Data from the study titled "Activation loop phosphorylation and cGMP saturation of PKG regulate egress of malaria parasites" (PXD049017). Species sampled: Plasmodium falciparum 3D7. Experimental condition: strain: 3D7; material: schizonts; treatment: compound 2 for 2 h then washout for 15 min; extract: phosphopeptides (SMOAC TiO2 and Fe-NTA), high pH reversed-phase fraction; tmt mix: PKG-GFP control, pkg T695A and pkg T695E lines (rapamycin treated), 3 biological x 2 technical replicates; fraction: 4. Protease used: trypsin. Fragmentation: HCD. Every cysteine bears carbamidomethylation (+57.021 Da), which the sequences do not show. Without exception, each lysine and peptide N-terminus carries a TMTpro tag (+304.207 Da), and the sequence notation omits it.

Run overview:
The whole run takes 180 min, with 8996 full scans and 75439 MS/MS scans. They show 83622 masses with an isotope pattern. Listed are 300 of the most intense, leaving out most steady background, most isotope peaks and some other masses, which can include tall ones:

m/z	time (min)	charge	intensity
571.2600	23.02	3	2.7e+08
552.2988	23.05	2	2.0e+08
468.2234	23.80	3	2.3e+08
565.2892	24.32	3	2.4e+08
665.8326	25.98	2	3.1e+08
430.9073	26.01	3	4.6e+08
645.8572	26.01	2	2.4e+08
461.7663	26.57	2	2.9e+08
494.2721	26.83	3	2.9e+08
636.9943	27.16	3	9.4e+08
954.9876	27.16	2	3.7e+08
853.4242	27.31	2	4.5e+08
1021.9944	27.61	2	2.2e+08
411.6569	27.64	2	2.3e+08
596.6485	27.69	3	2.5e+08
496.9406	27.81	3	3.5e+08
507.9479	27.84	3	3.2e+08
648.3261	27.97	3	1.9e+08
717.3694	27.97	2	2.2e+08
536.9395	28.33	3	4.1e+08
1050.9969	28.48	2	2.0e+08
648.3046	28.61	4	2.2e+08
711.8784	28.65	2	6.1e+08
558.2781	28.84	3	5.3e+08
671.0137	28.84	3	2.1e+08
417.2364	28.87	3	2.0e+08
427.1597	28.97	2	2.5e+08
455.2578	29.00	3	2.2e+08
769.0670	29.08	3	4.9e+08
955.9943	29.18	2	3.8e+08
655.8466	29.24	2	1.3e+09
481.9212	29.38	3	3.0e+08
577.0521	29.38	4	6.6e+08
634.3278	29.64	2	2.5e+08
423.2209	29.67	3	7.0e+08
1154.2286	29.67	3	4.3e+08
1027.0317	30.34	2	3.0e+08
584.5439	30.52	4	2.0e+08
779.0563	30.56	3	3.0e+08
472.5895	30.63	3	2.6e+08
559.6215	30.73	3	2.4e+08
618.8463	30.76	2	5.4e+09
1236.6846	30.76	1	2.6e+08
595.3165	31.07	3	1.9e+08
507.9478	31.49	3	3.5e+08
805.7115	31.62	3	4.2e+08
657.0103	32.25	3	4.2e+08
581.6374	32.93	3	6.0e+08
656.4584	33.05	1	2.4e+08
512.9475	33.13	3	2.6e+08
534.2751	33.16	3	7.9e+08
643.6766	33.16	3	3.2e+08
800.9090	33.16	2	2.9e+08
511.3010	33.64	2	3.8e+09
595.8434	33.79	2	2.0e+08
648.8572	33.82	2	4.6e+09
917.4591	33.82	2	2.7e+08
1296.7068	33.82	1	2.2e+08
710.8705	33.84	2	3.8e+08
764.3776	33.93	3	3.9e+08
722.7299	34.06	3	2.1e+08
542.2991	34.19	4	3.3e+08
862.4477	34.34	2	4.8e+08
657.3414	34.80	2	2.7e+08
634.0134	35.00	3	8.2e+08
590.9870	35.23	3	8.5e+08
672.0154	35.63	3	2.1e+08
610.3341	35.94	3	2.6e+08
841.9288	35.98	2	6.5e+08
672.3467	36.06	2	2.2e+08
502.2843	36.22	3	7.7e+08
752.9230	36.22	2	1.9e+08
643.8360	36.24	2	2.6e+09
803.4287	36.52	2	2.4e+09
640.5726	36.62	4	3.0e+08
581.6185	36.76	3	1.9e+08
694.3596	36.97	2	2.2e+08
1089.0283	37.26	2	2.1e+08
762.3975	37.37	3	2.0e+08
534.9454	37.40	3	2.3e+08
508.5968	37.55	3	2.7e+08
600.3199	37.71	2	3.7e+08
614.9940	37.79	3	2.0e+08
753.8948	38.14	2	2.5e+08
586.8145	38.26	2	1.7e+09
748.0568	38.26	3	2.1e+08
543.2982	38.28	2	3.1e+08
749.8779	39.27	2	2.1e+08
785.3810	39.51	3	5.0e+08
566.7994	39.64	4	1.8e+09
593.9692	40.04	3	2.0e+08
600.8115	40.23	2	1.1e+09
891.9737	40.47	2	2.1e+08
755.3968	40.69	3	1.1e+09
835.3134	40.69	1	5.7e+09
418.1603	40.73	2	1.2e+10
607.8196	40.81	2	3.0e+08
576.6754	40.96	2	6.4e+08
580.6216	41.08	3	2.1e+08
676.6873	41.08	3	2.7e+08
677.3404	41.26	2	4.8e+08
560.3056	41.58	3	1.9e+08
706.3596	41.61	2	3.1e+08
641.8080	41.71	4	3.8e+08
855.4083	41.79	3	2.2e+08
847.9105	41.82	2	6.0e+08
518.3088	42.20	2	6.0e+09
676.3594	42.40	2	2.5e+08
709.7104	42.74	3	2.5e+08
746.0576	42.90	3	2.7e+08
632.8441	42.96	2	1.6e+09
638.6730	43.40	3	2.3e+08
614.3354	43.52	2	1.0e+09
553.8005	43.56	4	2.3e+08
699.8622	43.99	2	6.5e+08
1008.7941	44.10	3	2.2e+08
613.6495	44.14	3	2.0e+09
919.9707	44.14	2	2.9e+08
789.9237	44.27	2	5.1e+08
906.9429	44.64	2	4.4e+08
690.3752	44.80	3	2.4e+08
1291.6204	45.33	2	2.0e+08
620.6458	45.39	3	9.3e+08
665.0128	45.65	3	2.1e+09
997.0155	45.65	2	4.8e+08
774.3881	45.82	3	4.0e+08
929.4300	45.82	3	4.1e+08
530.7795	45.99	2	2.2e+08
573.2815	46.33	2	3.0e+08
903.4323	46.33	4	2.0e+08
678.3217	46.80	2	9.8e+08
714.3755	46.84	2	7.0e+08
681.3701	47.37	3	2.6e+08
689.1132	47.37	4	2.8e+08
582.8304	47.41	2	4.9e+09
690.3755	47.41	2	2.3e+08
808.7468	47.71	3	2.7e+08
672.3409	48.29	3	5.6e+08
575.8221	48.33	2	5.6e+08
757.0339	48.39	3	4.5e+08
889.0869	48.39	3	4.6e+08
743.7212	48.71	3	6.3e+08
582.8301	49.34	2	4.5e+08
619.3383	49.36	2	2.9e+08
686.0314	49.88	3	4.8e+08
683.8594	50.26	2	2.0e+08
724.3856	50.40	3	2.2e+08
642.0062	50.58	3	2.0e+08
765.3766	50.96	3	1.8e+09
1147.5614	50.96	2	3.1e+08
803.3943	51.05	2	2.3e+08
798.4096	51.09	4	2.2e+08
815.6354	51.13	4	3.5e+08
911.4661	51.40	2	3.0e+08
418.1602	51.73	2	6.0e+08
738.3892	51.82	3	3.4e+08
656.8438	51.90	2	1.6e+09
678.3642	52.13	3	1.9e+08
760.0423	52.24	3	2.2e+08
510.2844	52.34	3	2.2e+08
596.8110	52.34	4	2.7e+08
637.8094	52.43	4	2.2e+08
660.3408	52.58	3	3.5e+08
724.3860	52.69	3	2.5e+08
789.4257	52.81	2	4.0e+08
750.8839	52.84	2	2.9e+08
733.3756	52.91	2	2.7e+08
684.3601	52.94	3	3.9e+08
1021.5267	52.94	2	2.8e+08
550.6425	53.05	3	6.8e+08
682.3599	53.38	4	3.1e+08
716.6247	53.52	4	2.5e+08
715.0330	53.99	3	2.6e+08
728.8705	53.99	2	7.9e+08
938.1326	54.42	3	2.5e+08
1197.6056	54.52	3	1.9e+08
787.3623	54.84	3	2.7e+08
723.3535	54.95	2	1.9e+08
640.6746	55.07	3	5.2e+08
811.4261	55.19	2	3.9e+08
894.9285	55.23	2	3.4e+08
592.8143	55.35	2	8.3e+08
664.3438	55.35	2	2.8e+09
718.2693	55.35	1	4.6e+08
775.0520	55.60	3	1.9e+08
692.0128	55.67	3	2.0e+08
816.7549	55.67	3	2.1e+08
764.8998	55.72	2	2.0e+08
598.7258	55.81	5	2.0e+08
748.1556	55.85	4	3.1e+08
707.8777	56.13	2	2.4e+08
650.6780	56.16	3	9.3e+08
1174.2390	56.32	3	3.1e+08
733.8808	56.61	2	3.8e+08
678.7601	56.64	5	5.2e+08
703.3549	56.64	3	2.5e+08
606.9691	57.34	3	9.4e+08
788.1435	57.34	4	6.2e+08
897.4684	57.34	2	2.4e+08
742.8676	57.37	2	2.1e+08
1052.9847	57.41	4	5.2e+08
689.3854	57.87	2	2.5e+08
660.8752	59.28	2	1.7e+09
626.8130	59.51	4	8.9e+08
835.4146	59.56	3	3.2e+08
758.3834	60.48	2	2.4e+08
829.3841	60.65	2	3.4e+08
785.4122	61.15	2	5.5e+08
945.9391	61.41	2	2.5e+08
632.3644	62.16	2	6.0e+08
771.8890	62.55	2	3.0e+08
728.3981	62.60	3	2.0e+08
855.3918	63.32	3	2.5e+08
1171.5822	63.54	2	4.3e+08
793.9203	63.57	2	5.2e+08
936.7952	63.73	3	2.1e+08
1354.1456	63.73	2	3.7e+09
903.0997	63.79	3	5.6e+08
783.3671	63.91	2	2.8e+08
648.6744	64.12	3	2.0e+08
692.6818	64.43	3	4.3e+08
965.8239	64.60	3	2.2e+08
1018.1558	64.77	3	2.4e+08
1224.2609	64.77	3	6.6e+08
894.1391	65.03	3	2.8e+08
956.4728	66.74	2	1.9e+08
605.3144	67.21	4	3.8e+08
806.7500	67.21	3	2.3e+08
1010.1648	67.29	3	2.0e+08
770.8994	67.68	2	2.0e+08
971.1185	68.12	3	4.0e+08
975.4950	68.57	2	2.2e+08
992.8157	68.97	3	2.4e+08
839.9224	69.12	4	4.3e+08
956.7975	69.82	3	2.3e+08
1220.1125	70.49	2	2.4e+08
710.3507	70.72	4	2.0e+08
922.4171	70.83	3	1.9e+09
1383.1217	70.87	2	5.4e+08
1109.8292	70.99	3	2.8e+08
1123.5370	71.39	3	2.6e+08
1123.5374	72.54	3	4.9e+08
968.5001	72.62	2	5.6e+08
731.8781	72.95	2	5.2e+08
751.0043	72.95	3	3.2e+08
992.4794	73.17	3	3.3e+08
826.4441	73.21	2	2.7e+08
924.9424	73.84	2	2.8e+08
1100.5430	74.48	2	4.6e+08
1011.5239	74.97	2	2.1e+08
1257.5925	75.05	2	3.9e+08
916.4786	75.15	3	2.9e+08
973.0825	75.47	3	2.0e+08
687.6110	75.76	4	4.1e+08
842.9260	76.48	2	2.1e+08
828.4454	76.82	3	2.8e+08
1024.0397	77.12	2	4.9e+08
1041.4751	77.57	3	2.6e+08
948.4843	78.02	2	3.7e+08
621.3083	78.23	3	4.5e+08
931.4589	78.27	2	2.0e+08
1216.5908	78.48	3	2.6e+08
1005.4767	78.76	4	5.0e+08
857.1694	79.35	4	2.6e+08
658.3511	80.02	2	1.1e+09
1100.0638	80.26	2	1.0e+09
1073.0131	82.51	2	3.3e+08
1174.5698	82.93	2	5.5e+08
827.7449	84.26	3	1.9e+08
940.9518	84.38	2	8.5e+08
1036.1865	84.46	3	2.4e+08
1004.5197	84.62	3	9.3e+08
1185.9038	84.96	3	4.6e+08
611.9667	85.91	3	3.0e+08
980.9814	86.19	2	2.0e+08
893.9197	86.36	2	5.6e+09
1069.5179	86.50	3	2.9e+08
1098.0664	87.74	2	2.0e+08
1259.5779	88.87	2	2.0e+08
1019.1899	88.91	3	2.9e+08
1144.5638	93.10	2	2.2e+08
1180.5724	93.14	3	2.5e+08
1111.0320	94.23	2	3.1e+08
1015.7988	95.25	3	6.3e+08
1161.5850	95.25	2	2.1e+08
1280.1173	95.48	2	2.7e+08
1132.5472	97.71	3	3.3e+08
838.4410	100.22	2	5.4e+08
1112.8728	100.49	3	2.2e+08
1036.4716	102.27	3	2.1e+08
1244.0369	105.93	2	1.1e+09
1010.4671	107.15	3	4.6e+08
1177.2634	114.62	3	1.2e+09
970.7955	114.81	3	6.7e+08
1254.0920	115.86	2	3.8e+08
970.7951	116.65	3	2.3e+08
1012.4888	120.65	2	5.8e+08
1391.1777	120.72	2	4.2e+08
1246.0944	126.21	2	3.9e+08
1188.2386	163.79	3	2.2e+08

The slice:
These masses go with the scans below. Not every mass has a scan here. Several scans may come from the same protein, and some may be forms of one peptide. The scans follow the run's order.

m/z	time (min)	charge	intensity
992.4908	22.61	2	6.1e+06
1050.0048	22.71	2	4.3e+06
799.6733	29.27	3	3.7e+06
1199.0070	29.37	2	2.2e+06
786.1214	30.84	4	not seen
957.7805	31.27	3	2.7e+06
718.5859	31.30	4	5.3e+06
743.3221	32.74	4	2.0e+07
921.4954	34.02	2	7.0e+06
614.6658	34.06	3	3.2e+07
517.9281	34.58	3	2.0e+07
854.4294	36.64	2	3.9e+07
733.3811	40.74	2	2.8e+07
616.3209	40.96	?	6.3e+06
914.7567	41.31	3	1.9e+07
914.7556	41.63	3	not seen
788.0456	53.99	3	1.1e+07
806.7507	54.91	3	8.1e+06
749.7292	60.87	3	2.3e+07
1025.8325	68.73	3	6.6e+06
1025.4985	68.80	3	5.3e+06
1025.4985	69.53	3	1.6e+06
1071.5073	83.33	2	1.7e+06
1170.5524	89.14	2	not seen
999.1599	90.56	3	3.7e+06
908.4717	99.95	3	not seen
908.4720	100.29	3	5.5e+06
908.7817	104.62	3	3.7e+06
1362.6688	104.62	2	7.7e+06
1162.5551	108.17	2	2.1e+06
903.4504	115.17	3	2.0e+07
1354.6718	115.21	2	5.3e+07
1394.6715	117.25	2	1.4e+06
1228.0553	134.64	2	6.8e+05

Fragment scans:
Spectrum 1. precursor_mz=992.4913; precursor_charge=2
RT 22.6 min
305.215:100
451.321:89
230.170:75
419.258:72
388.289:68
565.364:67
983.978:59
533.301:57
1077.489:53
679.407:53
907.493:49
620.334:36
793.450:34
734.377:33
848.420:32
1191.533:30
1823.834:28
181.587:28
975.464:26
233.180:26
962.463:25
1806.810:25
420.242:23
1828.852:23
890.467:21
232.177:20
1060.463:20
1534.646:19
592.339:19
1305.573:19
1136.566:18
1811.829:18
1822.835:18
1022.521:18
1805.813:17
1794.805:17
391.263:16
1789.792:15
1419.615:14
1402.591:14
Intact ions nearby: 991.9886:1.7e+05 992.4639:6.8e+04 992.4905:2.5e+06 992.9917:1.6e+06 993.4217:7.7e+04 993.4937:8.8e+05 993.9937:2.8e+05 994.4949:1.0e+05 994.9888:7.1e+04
Putative peptide: NNSNNNDNNNNK
Conf.: 0.99
Source protein: Uncharacterized protein (PF3D7_0318500, O77372)
Ion assignments: 305.215 [whole tag], 391.263 [a1], 419.258 [b1], 451.321 [y1], 533.301 [b2], 565.364 [y2], 592.339 [a3], 620.334 [b3], 679.407 [y3], 734.377 [b4], 793.450 [y4], 848.420 [b5], 890.467 [y5-17], 907.493 [y5], 962.463 [b6], 983.978 [parent-17^2], 1022.521 [y6], 1060.463 [b7-17], 1077.489 [b7], 1136.566 [y7], 1191.533 [b8], 1305.573 [b9], 1402.591 [b10-17], 1419.615 [b10]

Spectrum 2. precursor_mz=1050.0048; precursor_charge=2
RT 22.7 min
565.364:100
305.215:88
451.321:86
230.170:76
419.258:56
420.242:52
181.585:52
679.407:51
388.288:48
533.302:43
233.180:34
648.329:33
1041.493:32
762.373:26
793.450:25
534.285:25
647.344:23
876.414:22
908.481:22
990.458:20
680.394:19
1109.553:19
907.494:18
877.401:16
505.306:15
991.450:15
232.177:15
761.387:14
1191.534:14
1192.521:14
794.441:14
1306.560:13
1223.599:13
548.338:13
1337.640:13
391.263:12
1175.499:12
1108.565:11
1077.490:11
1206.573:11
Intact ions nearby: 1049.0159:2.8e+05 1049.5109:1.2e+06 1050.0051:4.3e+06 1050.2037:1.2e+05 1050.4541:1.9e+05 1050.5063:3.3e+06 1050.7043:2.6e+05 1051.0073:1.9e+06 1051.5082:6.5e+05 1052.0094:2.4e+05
Putative peptide: no peptide assigned

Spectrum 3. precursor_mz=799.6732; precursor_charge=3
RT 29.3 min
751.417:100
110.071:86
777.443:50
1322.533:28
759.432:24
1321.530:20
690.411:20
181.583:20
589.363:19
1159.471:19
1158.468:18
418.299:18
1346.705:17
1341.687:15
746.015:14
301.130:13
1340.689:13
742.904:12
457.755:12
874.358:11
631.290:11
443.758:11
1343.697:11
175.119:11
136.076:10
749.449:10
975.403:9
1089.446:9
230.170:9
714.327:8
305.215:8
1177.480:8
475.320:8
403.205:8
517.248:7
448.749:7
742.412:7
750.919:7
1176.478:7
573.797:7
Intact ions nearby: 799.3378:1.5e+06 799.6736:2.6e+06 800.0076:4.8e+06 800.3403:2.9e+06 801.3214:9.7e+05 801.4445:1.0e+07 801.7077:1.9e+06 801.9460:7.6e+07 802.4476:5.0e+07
Putative peptide: LGNTSHYS[Phospho]NTCM[Oxidation]NNNNR
Conf.: 0.85
Competing matches: LGNTSHY[Phospho]SNTCM[Oxidation]NNNNR (0.05)
Same sequence; the site is what is uncertain.
Source protein: Uncharacterized protein (PF3D7_0828300, Q8IBB4)
Ion assignments for the first candidate: 110.071 [immonium H], 136.076 [immonium Y], 175.119 [y1], 301.130 [int(HY)], 305.215 [whole tag], 403.205 [y3], 418.299 [b1], 448.749 [b6-18^2], 457.755 [b6^2], 475.320 [b2], 517.248 [y4], 573.797 [b8-98^2], 589.363 [b3], 631.290 [y5], 690.411 [b4], 714.327 [y6-64], 749.449 [a5], 759.432 [b5-18], 777.443 [b5], 874.358 [y7-64], 975.403 [y8-64], 1089.446 [y9-64]

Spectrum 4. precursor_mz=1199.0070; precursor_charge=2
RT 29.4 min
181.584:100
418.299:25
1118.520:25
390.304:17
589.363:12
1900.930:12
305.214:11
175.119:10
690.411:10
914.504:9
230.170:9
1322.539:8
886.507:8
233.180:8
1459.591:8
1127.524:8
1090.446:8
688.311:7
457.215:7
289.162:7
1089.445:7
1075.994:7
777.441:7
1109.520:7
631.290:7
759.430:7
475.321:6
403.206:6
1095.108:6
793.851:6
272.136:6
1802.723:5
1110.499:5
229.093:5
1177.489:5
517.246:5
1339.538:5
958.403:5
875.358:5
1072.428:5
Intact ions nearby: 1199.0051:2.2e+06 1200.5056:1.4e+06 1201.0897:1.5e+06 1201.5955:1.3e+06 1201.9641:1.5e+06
The same neutral mass as scan 3, in a different charge state and at about the same time. The peaks in common include that scan's b2, b3, b4, b5, y1, y3, y4 and y5.
Putative peptide: LGNTSHYS[Phospho]NTCM[Oxidation]NNNNR
Conf.: 0.55
Competing matches: LGNTSHY[Phospho]SNTCM[Oxidation]NNNNR (0.20); LGNTSHYSNT[Phospho]CM[Oxidation]NNNNR (0.20)
Same sequence; the site is what is uncertain.
Source protein: Uncharacterized protein (PF3D7_0828300, Q8IBB4)
Ion assignments for the first candidate: 175.119 [y1], 272.136 [y2-17], 289.162 [y2], 305.214 [whole tag], 390.304 [a1], 403.206 [y3], 418.299 [b1], 475.321 [b2], 517.246 [y4], 589.363 [b3], 631.290 [y5], 690.411 [b4], 759.430 [b5-18], 777.441 [b5], 875.358 [b12-17^2], 886.507 [a6], 914.504 [b6], 1089.445 [y9-64], 1090.446 [y9-64 M+1]

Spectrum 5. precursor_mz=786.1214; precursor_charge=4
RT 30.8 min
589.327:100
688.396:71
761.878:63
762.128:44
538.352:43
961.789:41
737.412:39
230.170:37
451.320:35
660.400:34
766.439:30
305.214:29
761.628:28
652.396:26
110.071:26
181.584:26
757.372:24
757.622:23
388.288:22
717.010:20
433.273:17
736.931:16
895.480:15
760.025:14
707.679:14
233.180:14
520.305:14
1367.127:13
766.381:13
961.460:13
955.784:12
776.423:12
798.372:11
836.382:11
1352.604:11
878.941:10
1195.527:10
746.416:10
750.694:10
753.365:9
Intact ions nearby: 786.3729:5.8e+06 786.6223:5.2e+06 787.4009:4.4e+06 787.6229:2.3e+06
Putative peptide: NREGCCNKEES[Phospho]GHENNSK
Conf.: 0.90
Source protein: Uncharacterized protein (PF3D7_0318500, O77372)
Ion assignments: 110.071 [immonium H], 305.214 [whole tag], 451.320 [y1], 538.352 [y2], 652.396 [y3], 761.628 [parent-98^4], 761.878 [parent-98^4 M+1], 762.128 [parent-98^4 M+2], 766.439 [y4], 878.941 [b9^2], 895.480 [y5], 1195.527 [b7]

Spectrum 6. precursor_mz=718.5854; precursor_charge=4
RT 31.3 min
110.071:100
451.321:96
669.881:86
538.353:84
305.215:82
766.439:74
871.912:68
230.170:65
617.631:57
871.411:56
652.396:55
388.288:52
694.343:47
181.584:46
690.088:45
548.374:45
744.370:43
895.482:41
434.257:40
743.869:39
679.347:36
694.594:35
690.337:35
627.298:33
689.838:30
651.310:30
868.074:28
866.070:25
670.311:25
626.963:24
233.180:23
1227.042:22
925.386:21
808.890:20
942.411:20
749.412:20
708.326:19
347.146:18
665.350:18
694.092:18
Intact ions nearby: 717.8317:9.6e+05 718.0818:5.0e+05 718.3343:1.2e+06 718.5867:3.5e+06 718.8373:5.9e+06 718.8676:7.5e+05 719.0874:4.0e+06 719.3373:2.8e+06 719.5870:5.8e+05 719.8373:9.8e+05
Relative to scan 5, this peptide measures about 270.14 Da lighter. Shared peaks include scan 5's y1, y2, y3, y4 and y5. Moved by the same mass, divided by the ion's charge: scan 5's b7 to 925.386 (b5 here), b9^2 to 743.869 (b7^2 here).
Putative peptide: EGCCNKEES[Phospho]GHENNSK
Conf.: 0.99
Source protein: Uncharacterized protein (PF3D7_0318500, O77372)
Ion assignments: 110.071 [immonium H], 305.215 [whole tag], 434.257 [b1], 451.321 [y1], 538.353 [y2], 651.310 [b3], 652.396 [y3], 679.347 [b6^2], 694.092 [parent-98^4], 694.343 [parent-98^4 M+1], 694.594 [parent-98^4 M+2], 743.869 [b7^2], 744.370 [b7^2 M+1], 749.412 [y4-17], 766.439 [y4], 871.411 [b10-98^2], 871.912 [b10-98^2 M+1], 895.482 [y5], 925.386 [b5]

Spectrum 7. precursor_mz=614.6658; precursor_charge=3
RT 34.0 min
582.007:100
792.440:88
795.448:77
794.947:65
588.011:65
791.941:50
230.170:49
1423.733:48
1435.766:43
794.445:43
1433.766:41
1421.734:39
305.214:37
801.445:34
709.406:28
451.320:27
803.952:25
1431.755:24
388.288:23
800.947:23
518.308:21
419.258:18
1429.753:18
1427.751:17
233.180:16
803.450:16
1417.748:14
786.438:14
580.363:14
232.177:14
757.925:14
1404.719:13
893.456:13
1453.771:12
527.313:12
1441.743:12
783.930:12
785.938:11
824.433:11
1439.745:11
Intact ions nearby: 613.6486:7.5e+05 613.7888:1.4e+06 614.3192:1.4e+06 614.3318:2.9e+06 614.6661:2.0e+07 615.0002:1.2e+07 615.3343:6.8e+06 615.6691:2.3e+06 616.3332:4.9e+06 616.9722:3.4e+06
Putative peptide: NKS[Phospho]DEEK
Conf.: 0.98
Source protein: RING zinc finger protein, putative (PF3D7_1123300, Q8IID0)
Ion assignments: 305.214 [whole tag], 419.258 [b1], 451.320 [y1], 518.308 [b4-98^2], 580.363 [y2], 582.007 [parent-98^3], 709.406 [y3], 824.433 [y4], 893.456 [y5-98], 1423.733 [y6]

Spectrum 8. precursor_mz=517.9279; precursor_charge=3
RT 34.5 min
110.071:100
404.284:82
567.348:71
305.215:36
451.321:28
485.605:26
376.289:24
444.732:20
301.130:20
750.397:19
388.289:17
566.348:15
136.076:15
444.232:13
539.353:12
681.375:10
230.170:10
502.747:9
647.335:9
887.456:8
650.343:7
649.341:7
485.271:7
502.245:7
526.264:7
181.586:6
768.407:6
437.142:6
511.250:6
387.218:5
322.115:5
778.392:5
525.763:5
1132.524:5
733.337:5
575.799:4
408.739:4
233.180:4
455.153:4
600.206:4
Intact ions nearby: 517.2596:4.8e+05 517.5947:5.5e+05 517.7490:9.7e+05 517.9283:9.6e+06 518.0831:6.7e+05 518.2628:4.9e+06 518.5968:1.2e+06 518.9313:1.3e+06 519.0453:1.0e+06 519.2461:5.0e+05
Putative peptide: VYHS[Phospho]DDK
Conf.: 0.99
Source protein: Uncharacterized protein (PF3D7_0318500, O77372)
Ion assignments: 110.071 [immonium H], 136.076 [immonium Y], 301.130 [int(YH)], 305.215 [whole tag], 376.289 [a1], 387.218 [b4-98^2], 404.284 [b1], 444.232 [y5-98^2], 444.732 [b5-98^2], 451.321 [y1], 485.271 [parent-98^3], 502.245 [b6-98^2], 525.763 [y6-98^2], 539.353 [a2], 566.348 [y2], 567.348 [b2], 681.375 [y3], 750.397 [y4-98], 887.456 [y5-98]

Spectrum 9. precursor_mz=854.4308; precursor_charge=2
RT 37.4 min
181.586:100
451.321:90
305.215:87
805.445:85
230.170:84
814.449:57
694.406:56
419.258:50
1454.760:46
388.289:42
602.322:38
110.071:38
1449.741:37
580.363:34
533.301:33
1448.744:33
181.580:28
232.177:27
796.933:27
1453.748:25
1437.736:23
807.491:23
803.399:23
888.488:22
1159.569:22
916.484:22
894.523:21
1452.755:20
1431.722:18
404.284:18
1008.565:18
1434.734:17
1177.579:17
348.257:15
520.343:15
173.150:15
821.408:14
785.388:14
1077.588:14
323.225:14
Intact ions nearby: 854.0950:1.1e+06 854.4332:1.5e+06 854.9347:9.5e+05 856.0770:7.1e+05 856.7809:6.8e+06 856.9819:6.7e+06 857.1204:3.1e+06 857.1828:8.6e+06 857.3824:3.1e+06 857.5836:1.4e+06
Putative peptide: NNS[Phospho]NSINEK
Conf.: 0.99
Source protein: Uncharacterized protein (PF3D7_0318500, O77372)
Ion assignments: 305.215 [whole tag], 419.258 [b1], 451.321 [y1], 533.301 [b2], 580.363 [y2], 602.322 [b3-98], 694.406 [y3], 803.399 [b5-98], 805.445 [parent-98^2], 807.491 [y4], 894.523 [y5], 916.484 [b6-98], 1008.565 [y6], 1077.588 [y7-98], 1159.569 [b8-98]

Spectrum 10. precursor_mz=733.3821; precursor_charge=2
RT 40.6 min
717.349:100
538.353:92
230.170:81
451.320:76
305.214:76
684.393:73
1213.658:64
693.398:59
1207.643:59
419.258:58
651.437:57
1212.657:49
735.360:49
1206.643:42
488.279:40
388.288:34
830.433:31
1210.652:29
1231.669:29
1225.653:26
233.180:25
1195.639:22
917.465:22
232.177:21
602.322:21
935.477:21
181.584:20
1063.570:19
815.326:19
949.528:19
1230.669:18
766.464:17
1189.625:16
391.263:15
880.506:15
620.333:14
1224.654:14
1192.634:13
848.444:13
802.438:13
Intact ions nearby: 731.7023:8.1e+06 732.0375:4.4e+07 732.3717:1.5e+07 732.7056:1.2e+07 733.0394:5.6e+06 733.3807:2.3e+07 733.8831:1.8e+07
Putative peptide: NS[Phospho]NDISK
Conf.: 0.99
Source protein: Uncharacterized protein (PF3D7_0828300, Q8IBB4)
Ion assignments: 305.214 [whole tag], 391.263 [a1], 419.258 [b1], 451.320 [y1], 488.279 [b2-98], 538.353 [y2], 602.322 [b3-98], 651.437 [y3], 684.393 [parent-98^2], 717.349 [b4-98], 766.464 [y4], 815.326 [b4], 830.433 [b5-98], 880.506 [y5], 917.465 [b6-98], 949.528 [y6-98]

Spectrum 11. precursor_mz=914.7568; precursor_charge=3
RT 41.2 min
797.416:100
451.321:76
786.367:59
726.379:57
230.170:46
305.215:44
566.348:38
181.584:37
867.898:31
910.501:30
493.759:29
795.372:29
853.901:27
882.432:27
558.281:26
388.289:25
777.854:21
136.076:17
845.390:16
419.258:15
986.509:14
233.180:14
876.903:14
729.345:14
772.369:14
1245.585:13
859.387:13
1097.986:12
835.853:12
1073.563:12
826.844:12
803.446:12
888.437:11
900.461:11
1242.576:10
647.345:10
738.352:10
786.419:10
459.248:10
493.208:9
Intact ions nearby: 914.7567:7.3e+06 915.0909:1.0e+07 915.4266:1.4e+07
Putative peptide: NNNRNS[Phospho]EGGNNNYIACDK
Conf.: 0.99
Source protein: Uncharacterized protein (PF3D7_0318500, O77372)
Ion assignments: 136.076 [immonium Y], 305.215 [whole tag], 419.258 [b1], 451.321 [y1], 459.248 [b5^2], 493.759 [b6-98^2], 558.281 [b7-98^2], 566.348 [y2], 647.345 [b3], 726.379 [y3], 729.345 [b11-98^2], 786.367 [b12-98^2], 786.419 [b4-17], 797.416 [y4], 803.446 [b4], 826.844 [b12-17^2], 867.898 [b13-98^2], 900.461 [b5-17], 910.501 [y5], 986.509 [b6-98], 1073.563 [y6]

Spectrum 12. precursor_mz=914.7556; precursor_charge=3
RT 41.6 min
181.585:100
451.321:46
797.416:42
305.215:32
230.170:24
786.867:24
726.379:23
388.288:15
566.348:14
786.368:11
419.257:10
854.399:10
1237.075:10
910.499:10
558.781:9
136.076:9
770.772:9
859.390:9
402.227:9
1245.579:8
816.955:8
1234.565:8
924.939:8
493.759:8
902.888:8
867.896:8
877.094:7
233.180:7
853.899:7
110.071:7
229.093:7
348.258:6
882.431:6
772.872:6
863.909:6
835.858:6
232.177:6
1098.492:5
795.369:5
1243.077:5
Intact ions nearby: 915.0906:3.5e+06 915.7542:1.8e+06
Same precursor as scan 11 and at about the same time. The peaks in common include that scan's b1, y1, y2, y3, y4 and y5.
Putative peptide: NNNRNS[Phospho]EGGNNNYIACDK
Conf.: 0.99
Source protein: Uncharacterized protein (PF3D7_0318500, O77372)
Ion assignments: 136.076 [immonium Y], 229.093 [int(GGN)], 305.215 [whole tag], 402.227 [b4^2], 419.257 [b1], 451.321 [y1], 493.759 [b6-98^2], 566.348 [y2], 726.379 [y3], 786.368 [b12-98^2], 797.416 [y4], 867.896 [b13-98^2], 910.499 [y5]

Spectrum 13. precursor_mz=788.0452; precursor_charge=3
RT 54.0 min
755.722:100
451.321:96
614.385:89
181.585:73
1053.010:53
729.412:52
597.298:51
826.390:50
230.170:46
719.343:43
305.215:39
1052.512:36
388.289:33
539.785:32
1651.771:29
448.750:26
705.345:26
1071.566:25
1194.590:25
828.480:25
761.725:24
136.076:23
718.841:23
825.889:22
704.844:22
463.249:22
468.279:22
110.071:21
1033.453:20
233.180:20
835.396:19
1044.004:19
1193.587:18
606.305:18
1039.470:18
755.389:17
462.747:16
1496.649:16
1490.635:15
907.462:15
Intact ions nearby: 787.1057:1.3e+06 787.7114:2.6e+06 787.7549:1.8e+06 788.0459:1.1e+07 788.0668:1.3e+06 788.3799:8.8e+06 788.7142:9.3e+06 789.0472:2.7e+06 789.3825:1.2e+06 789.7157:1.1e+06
Putative peptide: YGRNEAT[Phospho]DNEVDYK
Conf.: 0.99
Source protein: Uncharacterized protein (PF3D7_0318500, O77372)
Ion assignments: 136.076 [immonium Y], 305.215 [whole tag], 451.321 [y1], 462.747 [b5^2], 468.279 [b1], 539.785 [b7-98^2], 597.298 [b8-98^2], 614.385 [y2], 718.841 [b10-98^2], 729.412 [y3], 755.389 [parent-98^3], 825.889 [b12-98^2], 828.480 [y4], 907.462 [b5-17], 1071.566 [y6], 1193.587 [b8-98], 1194.590 [b8-98 M+1]

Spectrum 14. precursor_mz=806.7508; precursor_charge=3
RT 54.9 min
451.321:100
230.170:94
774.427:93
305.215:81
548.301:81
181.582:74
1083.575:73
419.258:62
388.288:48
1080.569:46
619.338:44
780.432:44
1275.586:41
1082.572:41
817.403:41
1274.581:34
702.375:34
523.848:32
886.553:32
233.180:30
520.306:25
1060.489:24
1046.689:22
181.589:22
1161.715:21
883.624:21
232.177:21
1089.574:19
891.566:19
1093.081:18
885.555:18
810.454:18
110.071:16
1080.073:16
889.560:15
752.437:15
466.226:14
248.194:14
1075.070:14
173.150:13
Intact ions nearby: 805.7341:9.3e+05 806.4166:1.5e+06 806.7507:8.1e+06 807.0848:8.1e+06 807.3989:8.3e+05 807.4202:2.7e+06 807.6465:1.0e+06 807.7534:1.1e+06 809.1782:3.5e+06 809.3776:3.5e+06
Putative peptide: NEAT[Phospho]DNEVDYKK
Conf.: 0.99
Source protein: Uncharacterized protein (PF3D7_0318500, O77372)
Ion assignments: 305.215 [whole tag], 419.258 [b1], 451.321 [y1], 520.306 [a2], 523.848 [y3^2], 548.301 [b2], 619.338 [b3], 702.375 [b4-98], 752.437 [y7^2], 817.403 [b5-98], 883.624 [y2], 1046.689 [y3], 1060.489 [b7-98], 1161.715 [y4], 1274.581 [b9-98], 1275.586 [b9-98 M+1]

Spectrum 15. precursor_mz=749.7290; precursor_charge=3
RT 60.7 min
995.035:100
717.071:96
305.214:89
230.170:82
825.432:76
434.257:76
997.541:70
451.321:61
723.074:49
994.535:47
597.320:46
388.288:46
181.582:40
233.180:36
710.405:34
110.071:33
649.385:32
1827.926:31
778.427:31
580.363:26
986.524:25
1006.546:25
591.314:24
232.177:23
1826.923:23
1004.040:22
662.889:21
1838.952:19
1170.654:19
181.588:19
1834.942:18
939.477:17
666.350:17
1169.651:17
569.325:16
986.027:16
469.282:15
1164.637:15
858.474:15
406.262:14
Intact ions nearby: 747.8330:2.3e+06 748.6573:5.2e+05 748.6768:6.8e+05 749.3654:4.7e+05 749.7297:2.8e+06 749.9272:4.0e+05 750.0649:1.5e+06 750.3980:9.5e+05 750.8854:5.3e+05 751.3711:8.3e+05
Putative peptide: EYIDNKES[Phospho]EK
Conf.: 0.99
Source protein: Uncharacterized protein (PF3D7_0318500, O77372)
Ion assignments: 305.214 [whole tag], 406.262 [a1], 434.257 [b1], 451.321 [y1], 569.325 [a2], 580.363 [y2], 597.320 [b2], 649.385 [y3-98], 662.889 [y6-98^2], 710.405 [b3], 717.071 [parent-98^3], 778.427 [y4-98], 825.432 [b4], 858.474 [y9-98^2], 939.477 [b5]

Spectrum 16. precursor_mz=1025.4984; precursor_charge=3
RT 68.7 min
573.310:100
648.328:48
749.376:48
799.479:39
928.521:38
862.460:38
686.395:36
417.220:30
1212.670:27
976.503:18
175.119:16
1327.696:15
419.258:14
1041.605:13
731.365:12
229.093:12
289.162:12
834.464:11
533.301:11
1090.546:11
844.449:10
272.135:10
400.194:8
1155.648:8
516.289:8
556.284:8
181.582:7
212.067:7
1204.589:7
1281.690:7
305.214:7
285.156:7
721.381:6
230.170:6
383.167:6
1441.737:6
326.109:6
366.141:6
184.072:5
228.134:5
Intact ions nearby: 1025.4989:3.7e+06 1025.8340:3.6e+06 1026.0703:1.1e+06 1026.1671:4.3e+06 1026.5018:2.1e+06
Putative peptide: NNDTINNNNNSNNN[Deamidated]GNIELIGVQNR
Conf.: 0.98
Source protein: Coatomer subunit beta' (PF3D7_0905900, Q8I390)
Ion assignments: 175.119 [y1], 228.134 [int(IN)], 229.093 [int(NN)], 272.135 [y2-17], 285.156 [int(GNI)], 289.162 [y2], 305.214 [whole tag], 400.194 [y3-17], 417.220 [y3], 419.258 [b1], 516.289 [y4], 533.301 [b2], 556.284 [y5-17], 573.310 [y5], 648.328 [b3], 686.395 [y6], 721.381 [a4], 731.365 [b4-18], 749.376 [b4], 799.479 [y7], 834.464 [a5], 844.449 [b5-18], 862.460 [b5], 928.521 [y8], 976.503 [b6], 1041.605 [y9], 1090.546 [b7], 1155.648 [y10], 1204.589 [b8], 1212.670 [y11], 1327.696 [y12], 1441.737 [y13]

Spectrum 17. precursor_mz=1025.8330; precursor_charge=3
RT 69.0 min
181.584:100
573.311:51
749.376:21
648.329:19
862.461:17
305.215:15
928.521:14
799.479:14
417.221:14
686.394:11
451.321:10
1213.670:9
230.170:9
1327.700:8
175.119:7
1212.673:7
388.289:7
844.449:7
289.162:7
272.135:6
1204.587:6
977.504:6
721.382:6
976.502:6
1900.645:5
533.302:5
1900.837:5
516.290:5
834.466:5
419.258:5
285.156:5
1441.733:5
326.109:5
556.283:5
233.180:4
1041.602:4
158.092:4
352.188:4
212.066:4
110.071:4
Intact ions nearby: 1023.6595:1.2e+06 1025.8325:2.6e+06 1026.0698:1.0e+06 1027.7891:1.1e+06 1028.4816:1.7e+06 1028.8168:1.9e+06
Putative peptide: NNDTINNNNNSNNN[Deamidated]GNIELIGVQNR as its M+1 isotope
Conf.: 0.85
Competing matches: NNDTINNNNNSNNNGN[Deamidated]IELIGVQNR as its M+1 isotope (0.05)
Source protein: Coatomer subunit beta' (PF3D7_0905900, Q8I390)
Ion assignments for the first candidate: 158.092 [y1-17], 175.119 [y1], 272.135 [y2-17], 285.156 [int(GNI)], 289.162 [y2], 305.215 [whole tag], 417.221 [y3], 419.258 [b1], 516.290 [y4], 533.302 [b2], 556.283 [y5-17], 573.311 [y5], 648.329 [b3], 686.394 [y6], 721.382 [y13^2], 749.376 [b4], 799.479 [y7], 834.466 [a5], 844.449 [b5-18], 862.461 [b5], 928.521 [y8], 976.502 [b6], 977.504 [b6 M+1], 1041.602 [y9], 1204.587 [b8], 1212.673 [y11], 1213.670 [y11 M+1], 1327.700 [y12], 1441.733 [y13]

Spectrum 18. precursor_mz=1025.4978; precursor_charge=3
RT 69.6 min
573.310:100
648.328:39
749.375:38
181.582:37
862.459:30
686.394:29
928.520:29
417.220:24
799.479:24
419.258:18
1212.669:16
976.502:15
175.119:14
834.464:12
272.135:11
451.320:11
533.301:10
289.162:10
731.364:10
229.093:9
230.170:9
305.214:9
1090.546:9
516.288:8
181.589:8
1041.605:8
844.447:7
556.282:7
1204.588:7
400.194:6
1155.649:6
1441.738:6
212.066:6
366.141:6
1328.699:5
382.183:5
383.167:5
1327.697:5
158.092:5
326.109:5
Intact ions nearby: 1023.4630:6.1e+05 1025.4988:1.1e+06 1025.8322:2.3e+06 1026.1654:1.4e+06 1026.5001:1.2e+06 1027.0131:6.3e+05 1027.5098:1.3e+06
The same precursor as scan 16. The peaks in common include scan 16's y6, y7, y8, y9, y10, y11, y12 and y13.
Putative peptide: NNDTINNNNNSNNN[Deamidated]GNIELIGVQNR
Conf.: 0.90
Source protein: Coatomer subunit beta' (PF3D7_0905900, Q8I390)
Ion assignments: 158.092 [y1-17], 175.119 [y1], 229.093 [int(NN)], 272.135 [y2-17], 289.162 [y2], 305.214 [whole tag], 400.194 [y3-17], 417.220 [y3], 419.258 [b1], 516.288 [y4], 533.301 [b2], 556.282 [y5-17], 573.310 [y5], 648.328 [b3], 686.394 [y6], 731.364 [b4-18], 749.375 [b4], 799.479 [y7], 834.464 [a5], 844.447 [b5-18], 862.459 [b5], 928.520 [y8], 976.502 [b6], 1041.605 [y9], 1090.546 [b7], 1155.649 [y10], 1204.588 [b8], 1212.669 [y11], 1327.697 [y12], 1328.699 [y12 M+1], 1441.738 [y13]

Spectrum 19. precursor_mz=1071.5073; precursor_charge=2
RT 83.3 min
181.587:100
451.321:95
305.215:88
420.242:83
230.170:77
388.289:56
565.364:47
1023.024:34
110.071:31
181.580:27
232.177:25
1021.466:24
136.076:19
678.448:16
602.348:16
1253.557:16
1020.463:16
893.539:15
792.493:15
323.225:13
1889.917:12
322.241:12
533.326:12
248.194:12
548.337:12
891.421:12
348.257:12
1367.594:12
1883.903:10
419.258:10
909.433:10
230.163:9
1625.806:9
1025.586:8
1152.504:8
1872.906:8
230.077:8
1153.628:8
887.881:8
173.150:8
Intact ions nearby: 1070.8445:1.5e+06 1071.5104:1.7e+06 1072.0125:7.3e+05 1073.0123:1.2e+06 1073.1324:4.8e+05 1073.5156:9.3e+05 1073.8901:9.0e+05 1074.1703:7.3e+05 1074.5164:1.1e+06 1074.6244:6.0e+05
Putative peptide: DIS[Phospho]CEEMTNLNK
Conf.: 0.99
Source protein: Uncharacterized protein (PF3D7_0318500, O77372)
Ion assignments: 305.215 [whole tag], 420.242 [b1], 451.321 [y1], 533.326 [b2], 548.337 [y2-17], 565.364 [y2], 602.348 [b3-98], 678.448 [y3], 792.493 [y4], 891.421 [b5-98], 893.539 [y5], 1020.463 [b6-98], 1153.628 [y7]

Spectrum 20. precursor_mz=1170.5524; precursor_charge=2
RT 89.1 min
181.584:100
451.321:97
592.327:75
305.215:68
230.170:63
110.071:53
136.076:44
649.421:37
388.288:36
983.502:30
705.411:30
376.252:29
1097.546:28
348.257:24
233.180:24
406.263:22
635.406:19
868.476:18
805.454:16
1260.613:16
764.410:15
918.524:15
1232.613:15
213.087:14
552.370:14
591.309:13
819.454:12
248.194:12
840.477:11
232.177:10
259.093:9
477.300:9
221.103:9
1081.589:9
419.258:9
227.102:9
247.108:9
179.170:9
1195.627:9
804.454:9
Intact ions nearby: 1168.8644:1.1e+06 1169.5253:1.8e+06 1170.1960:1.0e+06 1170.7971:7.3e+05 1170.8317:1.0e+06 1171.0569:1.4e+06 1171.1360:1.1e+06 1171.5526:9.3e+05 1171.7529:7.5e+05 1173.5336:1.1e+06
Putative peptide: ATDLYDNYVS[Phospho]DM[Oxidation]TK
Conf.: 0.98
Source protein: Uncharacterized protein (PF3D7_0318500, O77372)
Ion assignments: 136.076 [immonium Y], 305.215 [whole tag], 348.257 [a1], 376.252 [b1], 451.321 [y1], 477.300 [b2], 552.370 [y2], 592.327 [b3], 635.406 [y3-64], 705.411 [b4], 840.477 [a5], 868.476 [b5], 983.502 [b6], 1097.546 [b7], 1232.613 [a8], 1260.613 [b8]

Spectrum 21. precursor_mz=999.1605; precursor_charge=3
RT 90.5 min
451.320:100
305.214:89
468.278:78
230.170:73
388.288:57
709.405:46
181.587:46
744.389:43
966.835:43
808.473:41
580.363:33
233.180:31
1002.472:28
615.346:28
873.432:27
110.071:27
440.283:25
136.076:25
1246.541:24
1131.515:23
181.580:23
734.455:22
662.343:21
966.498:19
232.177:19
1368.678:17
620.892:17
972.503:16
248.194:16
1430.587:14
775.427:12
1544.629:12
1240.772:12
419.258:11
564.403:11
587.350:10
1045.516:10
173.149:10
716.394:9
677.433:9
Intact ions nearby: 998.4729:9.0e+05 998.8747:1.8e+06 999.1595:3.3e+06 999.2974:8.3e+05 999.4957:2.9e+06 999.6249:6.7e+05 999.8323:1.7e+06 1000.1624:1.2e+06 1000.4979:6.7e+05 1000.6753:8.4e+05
Putative peptide: YFEEEEDS[Phospho]DNIKVEEK
Conf.: 0.99
Source protein: Uncharacterized protein (PF3D7_0318500, O77372)
Ion assignments: 136.076 [immonium Y], 305.214 [whole tag], 440.283 [a1], 451.320 [y1], 468.278 [b1], 580.363 [y2], 587.350 [a2], 615.346 [b2], 620.892 [y5^2], 677.433 [y6^2], 709.405 [y3], 716.394 [a3], 734.455 [y7^2], 744.389 [b3], 808.473 [y4], 873.432 [b4], 966.498 [parent-98^3], 966.835 [parent-98^3 M+1], 1002.472 [b5], 1045.516 [b12-98^2], 1131.515 [b6], 1240.772 [y5], 1246.541 [b7], 1430.587 [b9-98], 1544.629 [b10-98]

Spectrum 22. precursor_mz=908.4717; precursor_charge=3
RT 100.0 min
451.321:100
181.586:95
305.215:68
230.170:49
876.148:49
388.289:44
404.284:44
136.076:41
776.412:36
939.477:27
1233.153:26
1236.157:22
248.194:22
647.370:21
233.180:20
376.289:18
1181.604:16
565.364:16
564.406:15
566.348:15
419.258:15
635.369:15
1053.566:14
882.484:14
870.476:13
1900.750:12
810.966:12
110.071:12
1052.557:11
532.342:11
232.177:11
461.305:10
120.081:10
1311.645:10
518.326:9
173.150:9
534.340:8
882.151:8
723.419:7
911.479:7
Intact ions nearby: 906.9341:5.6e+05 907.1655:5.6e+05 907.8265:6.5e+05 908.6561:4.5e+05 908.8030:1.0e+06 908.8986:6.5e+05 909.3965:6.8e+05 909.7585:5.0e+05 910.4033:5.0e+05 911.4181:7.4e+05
Putative peptide: VNEEYIEETFKS[Phospho]DK
Conf.: 0.99
Source protein: Uncharacterized protein (PF3D7_0318500, O77372)
Ion assignments: 120.081 [immonium F], 136.076 [immonium Y], 305.215 [whole tag], 376.289 [a1], 404.284 [b1], 451.321 [y1], 518.326 [b2], 534.340 [y4-98^2], 566.348 [y2], 635.369 [y3-98], 647.370 [b3], 776.412 [b4], 911.479 [a5], 939.477 [b5], 1052.557 [b6], 1053.566 [b6 M+1], 1181.604 [b7]

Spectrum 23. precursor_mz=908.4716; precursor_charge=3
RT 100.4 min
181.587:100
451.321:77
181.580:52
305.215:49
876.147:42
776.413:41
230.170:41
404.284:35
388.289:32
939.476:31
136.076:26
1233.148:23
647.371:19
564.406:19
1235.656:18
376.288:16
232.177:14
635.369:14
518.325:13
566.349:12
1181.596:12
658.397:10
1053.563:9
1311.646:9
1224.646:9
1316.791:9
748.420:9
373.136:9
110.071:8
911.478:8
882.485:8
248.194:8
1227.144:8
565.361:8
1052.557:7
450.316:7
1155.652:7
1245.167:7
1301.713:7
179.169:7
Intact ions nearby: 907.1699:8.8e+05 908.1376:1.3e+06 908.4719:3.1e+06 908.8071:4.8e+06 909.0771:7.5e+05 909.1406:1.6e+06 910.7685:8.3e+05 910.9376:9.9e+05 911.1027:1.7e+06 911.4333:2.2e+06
Same precursor as scan 22 and at about the same time. The peaks in common include that scan's b2, b3, b4, b5, b6, b7, y1 and y2.
Putative peptide: VNEEYIEETFKS[Phospho]DK
Conf.: 0.95
Competing matches: VNEEYIEET[Phospho]FKSDK (0.05)
Same sequence; the site is what is uncertain.
Source protein: Uncharacterized protein (PF3D7_0318500, O77372)
Ion assignments for the first candidate: 136.076 [immonium Y], 305.215 [whole tag], 373.136 [int(NEE)], 376.288 [a1], 404.284 [b1], 451.321 [y1], 518.325 [b2], 566.349 [y2], 635.369 [y3-98], 647.371 [b3], 658.397 [y6-98^2], 748.420 [a4], 776.413 [b4], 911.478 [a5], 939.476 [b5], 1052.557 [b6], 1053.563 [b6 M+1], 1181.596 [b7]

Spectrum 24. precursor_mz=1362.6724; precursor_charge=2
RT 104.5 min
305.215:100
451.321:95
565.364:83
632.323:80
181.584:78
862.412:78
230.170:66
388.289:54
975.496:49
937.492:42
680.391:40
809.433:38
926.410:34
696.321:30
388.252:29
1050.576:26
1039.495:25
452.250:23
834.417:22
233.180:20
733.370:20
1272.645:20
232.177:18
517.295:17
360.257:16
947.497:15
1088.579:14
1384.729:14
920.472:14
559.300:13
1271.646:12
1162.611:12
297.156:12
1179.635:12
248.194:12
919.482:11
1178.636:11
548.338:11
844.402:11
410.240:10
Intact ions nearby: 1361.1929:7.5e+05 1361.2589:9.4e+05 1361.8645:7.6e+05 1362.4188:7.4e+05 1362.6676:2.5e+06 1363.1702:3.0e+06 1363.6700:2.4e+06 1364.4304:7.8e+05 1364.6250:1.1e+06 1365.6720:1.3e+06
Putative peptide: M[Oxidation]EDTELLS[Phospho]NIQIQEDNK
Conf.: 0.99
Source protein: Coatomer subunit beta' (PF3D7_0905900, Q8I390)
Ion assignments: 305.215 [whole tag], 451.321 [y1], 452.250 [b1], 517.295 [b2-64], 548.338 [y2-17], 565.364 [y2], 632.323 [b3-64], 680.391 [y3], 696.321 [b3], 733.370 [b4-64], 809.433 [y4], 834.417 [y11-18^2], 862.412 [b5-64], 919.482 [y5-18], 920.472 [y5-17], 926.410 [b5], 937.492 [y5], 975.496 [b6-64], 1039.495 [b6], 1050.576 [y6], 1088.579 [b7-64], 1178.636 [y7], 1179.635 [y7 M+1]

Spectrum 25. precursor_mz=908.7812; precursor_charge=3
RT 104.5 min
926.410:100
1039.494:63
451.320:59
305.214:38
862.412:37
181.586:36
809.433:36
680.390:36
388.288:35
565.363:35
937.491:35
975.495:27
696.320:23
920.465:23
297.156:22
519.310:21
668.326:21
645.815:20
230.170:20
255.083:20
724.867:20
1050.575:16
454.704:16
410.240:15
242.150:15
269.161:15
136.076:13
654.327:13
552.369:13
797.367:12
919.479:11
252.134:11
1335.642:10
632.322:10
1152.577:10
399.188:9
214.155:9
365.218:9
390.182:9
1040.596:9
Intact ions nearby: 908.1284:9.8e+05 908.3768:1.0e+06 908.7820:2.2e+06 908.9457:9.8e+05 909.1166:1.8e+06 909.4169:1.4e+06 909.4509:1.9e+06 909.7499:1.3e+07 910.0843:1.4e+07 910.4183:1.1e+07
The same neutral mass as scan 24, in a different charge state and at about the same time. The peaks in common include scan 24's b5, b6, y1, y2, y3, y4, y5 and y6.
Putative peptide: M[Oxidation]EDTELLS[Phospho]NIQIQEDNK
Conf.: 0.99
Source protein: Coatomer subunit beta' (PF3D7_0905900, Q8I390)
Ion assignments: 214.155 [int(IQ-28)], 242.150 [int(IQ)], 305.214 [whole tag], 451.320 [y1], 565.363 [y2], 632.322 [b3-64], 668.326 [a3], 680.390 [y3], 696.320 [b3], 797.367 [b4], 809.433 [y4], 862.412 [b5-64], 919.479 [y5-18], 920.465 [y5-17], 926.410 [b5], 937.491 [y5], 975.495 [b6-64], 1039.494 [b6], 1050.575 [y6], 1152.577 [b7], 1335.642 [b9-98]

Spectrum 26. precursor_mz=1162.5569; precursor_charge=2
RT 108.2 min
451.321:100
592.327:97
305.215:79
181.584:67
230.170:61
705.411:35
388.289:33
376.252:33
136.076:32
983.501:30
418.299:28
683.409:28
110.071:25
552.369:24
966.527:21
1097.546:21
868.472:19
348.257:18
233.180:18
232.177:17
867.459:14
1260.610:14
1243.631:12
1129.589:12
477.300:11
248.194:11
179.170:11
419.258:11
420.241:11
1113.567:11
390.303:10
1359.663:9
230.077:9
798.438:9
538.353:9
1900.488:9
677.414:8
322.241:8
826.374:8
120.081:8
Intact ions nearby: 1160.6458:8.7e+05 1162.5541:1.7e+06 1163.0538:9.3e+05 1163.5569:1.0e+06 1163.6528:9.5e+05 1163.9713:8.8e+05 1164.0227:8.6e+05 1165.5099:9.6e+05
Compared with scan 20, this peptide measures about 15.99 Da lighter. Shared peaks include scan 20's b3, b4, b5, b6, b7, b8, y1 and y2.
Putative peptide: ATDLYDNYVS[Phospho]DMTK
Conf.: 0.99
Source protein: Uncharacterized protein (PF3D7_0318500, O77372)
Ion assignments: 136.076 [immonium Y], 230.077 [int(DN)], 305.215 [whole tag], 348.257 [a1], 376.252 [b1], 451.321 [y1], 477.300 [b2], 552.369 [y2], 592.327 [b3], 677.414 [a4], 683.409 [y3], 705.411 [b4], 798.438 [y4], 867.459 [y5-98], 868.472 [b5], 966.527 [y6-98], 983.501 [b6], 1097.546 [b7], 1113.567 [parent-98^2], 1129.589 [y7-98], 1243.631 [y8-98], 1260.610 [b8]

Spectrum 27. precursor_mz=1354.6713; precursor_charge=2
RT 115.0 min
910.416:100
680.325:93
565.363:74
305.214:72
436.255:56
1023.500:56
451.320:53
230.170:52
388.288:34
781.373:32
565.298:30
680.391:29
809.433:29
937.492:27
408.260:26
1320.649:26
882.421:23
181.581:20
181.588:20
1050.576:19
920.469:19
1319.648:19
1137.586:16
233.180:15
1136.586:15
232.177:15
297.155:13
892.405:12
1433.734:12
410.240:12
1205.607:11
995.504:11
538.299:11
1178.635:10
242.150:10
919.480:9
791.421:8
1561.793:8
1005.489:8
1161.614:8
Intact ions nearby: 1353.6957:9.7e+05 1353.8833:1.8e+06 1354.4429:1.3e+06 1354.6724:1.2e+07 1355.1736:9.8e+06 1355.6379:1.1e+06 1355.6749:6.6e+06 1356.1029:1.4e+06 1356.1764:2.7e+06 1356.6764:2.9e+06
Relative to scan 25, the neutral mass is about 15.99 Da lighter. Shared peaks include scan 25's y1, y2, y3, y4, y5 and y6. Shifted by that mass: scan 25's b3 to 680.325, b4 to 781.373, b5 to 910.416, b6 to 1023.500, b7 to 1136.586.
Putative peptide: MEDTELLS[Phospho]NIQIQEDNK
Conf.: 0.99
Source protein: Coatomer subunit beta' (PF3D7_0905900, Q8I390)
Ion assignments: 242.150 [int(IQ)], 305.214 [whole tag], 408.260 [a1], 436.255 [b1], 451.320 [y1], 565.298 [b2], 565.363 [y2], 680.325 [b3], 680.391 [y3], 781.373 [b4], 791.421 [y4-18], 809.433 [y4], 882.421 [a5], 892.405 [b5-18], 910.416 [b5], 919.480 [y5-18], 920.469 [y5-17], 937.492 [y5], 995.504 [a6], 1005.489 [b6-18], 1023.500 [b6], 1050.576 [y6], 1136.586 [b7], 1137.586 [b7 M+1], 1161.614 [y7-17], 1178.635 [y7], 1205.607 [b8-98], 1319.648 [b9-98], 1320.649 [b9-98 M+1]

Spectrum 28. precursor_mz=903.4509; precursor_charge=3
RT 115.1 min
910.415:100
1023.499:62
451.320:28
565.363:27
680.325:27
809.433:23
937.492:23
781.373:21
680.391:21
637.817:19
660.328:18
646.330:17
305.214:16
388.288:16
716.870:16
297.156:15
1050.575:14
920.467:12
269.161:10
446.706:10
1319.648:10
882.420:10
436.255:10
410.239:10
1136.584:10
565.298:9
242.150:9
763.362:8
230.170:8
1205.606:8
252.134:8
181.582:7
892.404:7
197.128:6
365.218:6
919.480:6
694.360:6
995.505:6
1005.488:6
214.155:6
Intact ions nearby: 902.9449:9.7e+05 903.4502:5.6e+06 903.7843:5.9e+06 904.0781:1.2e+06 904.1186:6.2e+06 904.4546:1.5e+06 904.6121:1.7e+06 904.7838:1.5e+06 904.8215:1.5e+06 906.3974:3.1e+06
Same neutral mass as scan 27, at another charge and at about the same time. The peaks in common include that scan's b6, b7, y1, y2, y3, y4, y5 and y6.
Putative peptide: MEDTELLS[Phospho]NIQIQEDNK
Conf.: 0.99
Source protein: Coatomer subunit beta' (PF3D7_0905900, Q8I390)
Ion assignments: 214.155 [int(IQ-28)], 242.150 [int(IQ)], 305.214 [whole tag], 436.255 [b1], 451.320 [y1], 565.298 [b2], 565.363 [y2], 680.325 [b3], 680.391 [y3], 763.362 [b4-18], 781.373 [b4], 809.433 [y4], 882.420 [a5], 892.404 [b5-18], 910.415 [b5], 919.480 [y5-18], 920.467 [y5-17], 937.492 [y5], 995.505 [a6], 1005.488 [b6-18], 1023.499 [b6], 1050.575 [y6], 1136.584 [b7], 1205.606 [b8-98], 1319.648 [b9-98]

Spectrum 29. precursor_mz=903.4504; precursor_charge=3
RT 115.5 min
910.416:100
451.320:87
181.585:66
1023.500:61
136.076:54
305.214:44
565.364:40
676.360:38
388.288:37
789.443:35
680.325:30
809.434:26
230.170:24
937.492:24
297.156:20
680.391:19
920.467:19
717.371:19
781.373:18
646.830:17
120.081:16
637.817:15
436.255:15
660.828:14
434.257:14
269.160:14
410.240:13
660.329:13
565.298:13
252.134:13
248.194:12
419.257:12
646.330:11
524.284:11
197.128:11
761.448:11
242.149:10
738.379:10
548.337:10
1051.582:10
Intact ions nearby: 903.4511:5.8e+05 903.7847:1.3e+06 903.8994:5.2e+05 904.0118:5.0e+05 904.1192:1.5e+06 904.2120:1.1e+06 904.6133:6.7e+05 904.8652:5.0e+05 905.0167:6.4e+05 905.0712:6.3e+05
The same neutral mass as scan 27, in a different charge state and at about the same time. The peaks in common include scan 27's b4, b5, b6, y1, y2, y3, y4 and y5.
Putative peptide: MEDTELLS[Phospho]NIQIQEDNK
Conf.: 0.99
Source protein: Coatomer subunit beta' (PF3D7_0905900, Q8I390)
Ion assignments: 242.149 [int(IQ)], 305.214 [whole tag], 436.255 [b1], 451.320 [y1], 548.337 [y2-17], 565.298 [b2], 565.364 [y2], 680.325 [b3], 680.391 [y3], 781.373 [b4], 809.434 [y4], 910.416 [b5], 920.467 [y5-17], 937.492 [y5], 1023.500 [b6]

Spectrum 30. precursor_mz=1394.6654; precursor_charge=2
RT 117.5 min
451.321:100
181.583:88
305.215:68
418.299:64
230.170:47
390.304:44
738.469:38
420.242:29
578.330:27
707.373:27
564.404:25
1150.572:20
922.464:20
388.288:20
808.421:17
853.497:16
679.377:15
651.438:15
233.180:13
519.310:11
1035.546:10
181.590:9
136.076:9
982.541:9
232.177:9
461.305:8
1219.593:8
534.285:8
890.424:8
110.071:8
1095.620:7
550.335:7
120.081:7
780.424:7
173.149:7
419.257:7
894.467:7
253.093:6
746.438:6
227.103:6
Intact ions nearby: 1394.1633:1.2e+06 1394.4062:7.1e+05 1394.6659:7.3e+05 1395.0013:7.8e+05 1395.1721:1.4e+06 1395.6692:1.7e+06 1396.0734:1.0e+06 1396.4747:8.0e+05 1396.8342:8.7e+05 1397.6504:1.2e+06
Putative peptide: ICETNLDS[Phospho]FDNIEDSSIK
Conf.: 0.99
Source protein: Uncharacterized protein (PF3D7_0318500, O77372)
Ion assignments: 120.081 [immonium F], 305.215 [whole tag], 390.304 [a1], 418.299 [b1], 451.321 [y1], 550.335 [a2], 564.404 [y2], 578.330 [b2], 651.438 [y3], 679.377 [a3], 707.373 [b3], 738.469 [y4], 780.424 [a4], 808.421 [b4], 853.497 [y5], 894.467 [a5], 922.464 [b5], 982.541 [y6], 1035.546 [b6], 1095.620 [y7], 1150.572 [b7], 1219.593 [b8-98]

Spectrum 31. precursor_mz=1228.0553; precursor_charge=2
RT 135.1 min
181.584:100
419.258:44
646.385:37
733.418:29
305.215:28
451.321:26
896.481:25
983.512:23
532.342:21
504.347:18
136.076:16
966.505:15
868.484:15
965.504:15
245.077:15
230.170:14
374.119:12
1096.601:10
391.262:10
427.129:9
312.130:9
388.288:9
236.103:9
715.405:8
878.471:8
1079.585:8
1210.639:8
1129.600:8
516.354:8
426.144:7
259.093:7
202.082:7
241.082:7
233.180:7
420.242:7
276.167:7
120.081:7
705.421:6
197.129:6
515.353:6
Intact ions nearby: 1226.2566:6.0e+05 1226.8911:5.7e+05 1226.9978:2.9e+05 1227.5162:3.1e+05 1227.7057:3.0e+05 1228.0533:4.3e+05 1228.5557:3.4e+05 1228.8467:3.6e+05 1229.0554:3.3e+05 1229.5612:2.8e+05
Putative peptide: NINSYSINSNQS[Phospho]MDEELL
Conf.: 0.55
Competing matches: NINSYSINS[Phospho]NQSMDEELL (0.35)
Same sequence; the site is what is uncertain.
Source protein: Coatomer subunit beta' (PF3D7_0905900, Q8I390)
Ion assignments for the first candidate: 136.076 [immonium Y], 202.082 [int(NS)], 241.082 [int(EE-18)], 245.077 [int(DE)], 259.093 [int(EE)], 305.215 [whole tag], 374.119 [int(DEE)], 391.262 [a1], 419.258 [b1], 504.347 [a2], 532.342 [b2], 646.385 [b3], 705.421 [a4], 715.405 [b4-18], 733.418 [b4], 868.484 [a5], 878.471 [b5-18], 896.481 [b5], 965.504 [b6-18], 966.505 [b6-18 M+1], 983.512 [b6], 1096.601 [b7], 1210.639 [b8]

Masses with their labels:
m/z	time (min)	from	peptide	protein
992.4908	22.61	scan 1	NNSNNNDNNNNK	Uncharacterized protein (O77372)
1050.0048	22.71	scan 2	unknown	-
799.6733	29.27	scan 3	LGNTSHYS[Phospho]NTCM[Oxidation]NNNNR (site uncertain)	Uncharacterized protein (Q8IBB4)
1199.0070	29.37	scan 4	LGNTSHYS[Phospho]NTCM[Oxidation]NNNNR (site uncertain)	Uncharacterized protein (Q8IBB4)
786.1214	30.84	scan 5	NREGCCNKEES[Phospho]GHENNSK	Uncharacterized protein (O77372)
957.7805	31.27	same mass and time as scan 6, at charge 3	EGCCNKEES[Phospho]GHENNSK	Uncharacterized protein (O77372)
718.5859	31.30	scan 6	EGCCNKEES[Phospho]GHENNSK	Uncharacterized protein (O77372)
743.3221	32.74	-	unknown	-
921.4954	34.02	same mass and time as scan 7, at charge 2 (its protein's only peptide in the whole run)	NKS[Phospho]DEEK	RING zinc finger protein, putative (Q8IID0) (rests on one peptide)
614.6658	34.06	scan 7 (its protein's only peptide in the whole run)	NKS[Phospho]DEEK	RING zinc finger protein, putative (Q8IID0) (rests on one peptide)
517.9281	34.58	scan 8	VYHS[Phospho]DDK	Uncharacterized protein (O77372)
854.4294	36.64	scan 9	NNS[Phospho]NSINEK	Uncharacterized protein (O77372)
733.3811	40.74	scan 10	NS[Phospho]NDISK	Uncharacterized protein (Q8IBB4)
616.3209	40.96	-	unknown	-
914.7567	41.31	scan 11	NNNRNS[Phospho]EGGNNNYIACDK	Uncharacterized protein (O77372)
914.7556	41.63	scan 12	NNNRNS[Phospho]EGGNNNYIACDK	Uncharacterized protein (O77372)
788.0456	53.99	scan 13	YGRNEAT[Phospho]DNEVDYK	Uncharacterized protein (O77372)
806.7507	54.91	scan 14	NEAT[Phospho]DNEVDYKK	Uncharacterized protein (O77372)
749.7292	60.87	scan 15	EYIDNKES[Phospho]EK	Uncharacterized protein (O77372)
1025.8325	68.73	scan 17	NNDTINNNNNSNNN[Deamidated]GNIELIGVQNR as its M+1 isotope	Coatomer subunit beta' (Q8I390)
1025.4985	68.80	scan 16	NNDTINNNNNSNNN[Deamidated]GNIELIGVQNR	Coatomer subunit beta' (Q8I390)
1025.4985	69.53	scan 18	NNDTINNNNNSNNN[Deamidated]GNIELIGVQNR	Coatomer subunit beta' (Q8I390)
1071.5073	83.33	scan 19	DIS[Phospho]CEEMTNLNK	Uncharacterized protein (O77372)
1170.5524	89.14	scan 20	ATDLYDNYVS[Phospho]DM[Oxidation]TK	Uncharacterized protein (O77372)
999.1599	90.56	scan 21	YFEEEEDS[Phospho]DNIKVEEK	Uncharacterized protein (O77372)
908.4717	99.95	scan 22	VNEEYIEETFKS[Phospho]DK	Uncharacterized protein (O77372)
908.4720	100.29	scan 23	VNEEYIEETFKS[Phospho]DK (site uncertain)	Uncharacterized protein (O77372)
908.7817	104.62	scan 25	M[Oxidation]EDTELLS[Phospho]NIQIQEDNK	Coatomer subunit beta' (Q8I390)
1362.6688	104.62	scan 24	M[Oxidation]EDTELLS[Phospho]NIQIQEDNK	Coatomer subunit beta' (Q8I390)
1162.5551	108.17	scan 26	ATDLYDNYVS[Phospho]DMTK	Uncharacterized protein (O77372)
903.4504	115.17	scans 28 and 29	MEDTELLS[Phospho]NIQIQEDNK	Coatomer subunit beta' (Q8I390)
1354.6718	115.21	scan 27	MEDTELLS[Phospho]NIQIQEDNK	Coatomer subunit beta' (Q8I390)
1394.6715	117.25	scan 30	ICETNLDS[Phospho]FDNIEDSSIK	Uncharacterized protein (O77372)
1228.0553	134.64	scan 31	NINSYSINSNQS[Phospho]MDEELL (site uncertain)	Coatomer subunit beta' (Q8I390)

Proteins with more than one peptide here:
- Scans 1, 5, 6, 8, 9, 11, 12, 13, 14, 15, 19, 20, 21, 22, 23, 26 and 30: 14 peptides of Uncharacterized protein (PF3D7_0318500, O77372). These scans cover residues 92-107, 147-155, 249-266, 486-492, 577-586, 944-958, 2060-2071, 2559-2576, 2912-2925, 3180-3197, 4426-4437 and 4554-4567 of its 4981 residues.
- Scans 3, 4 and 10: 2 peptides of Uncharacterized protein (PF3D7_0828300, Q8IBB4). These scans cover residues 271-287 and 333-339 of its 552 residues.
- Scans 16, 17, 18, 24, 25, 27, 28, 29 and 31: 3 peptides of Coatomer subunit beta' (PF3D7_0905900, Q8I390). These scans cover residues 508-532 and 976-1010 of its 1010 residues.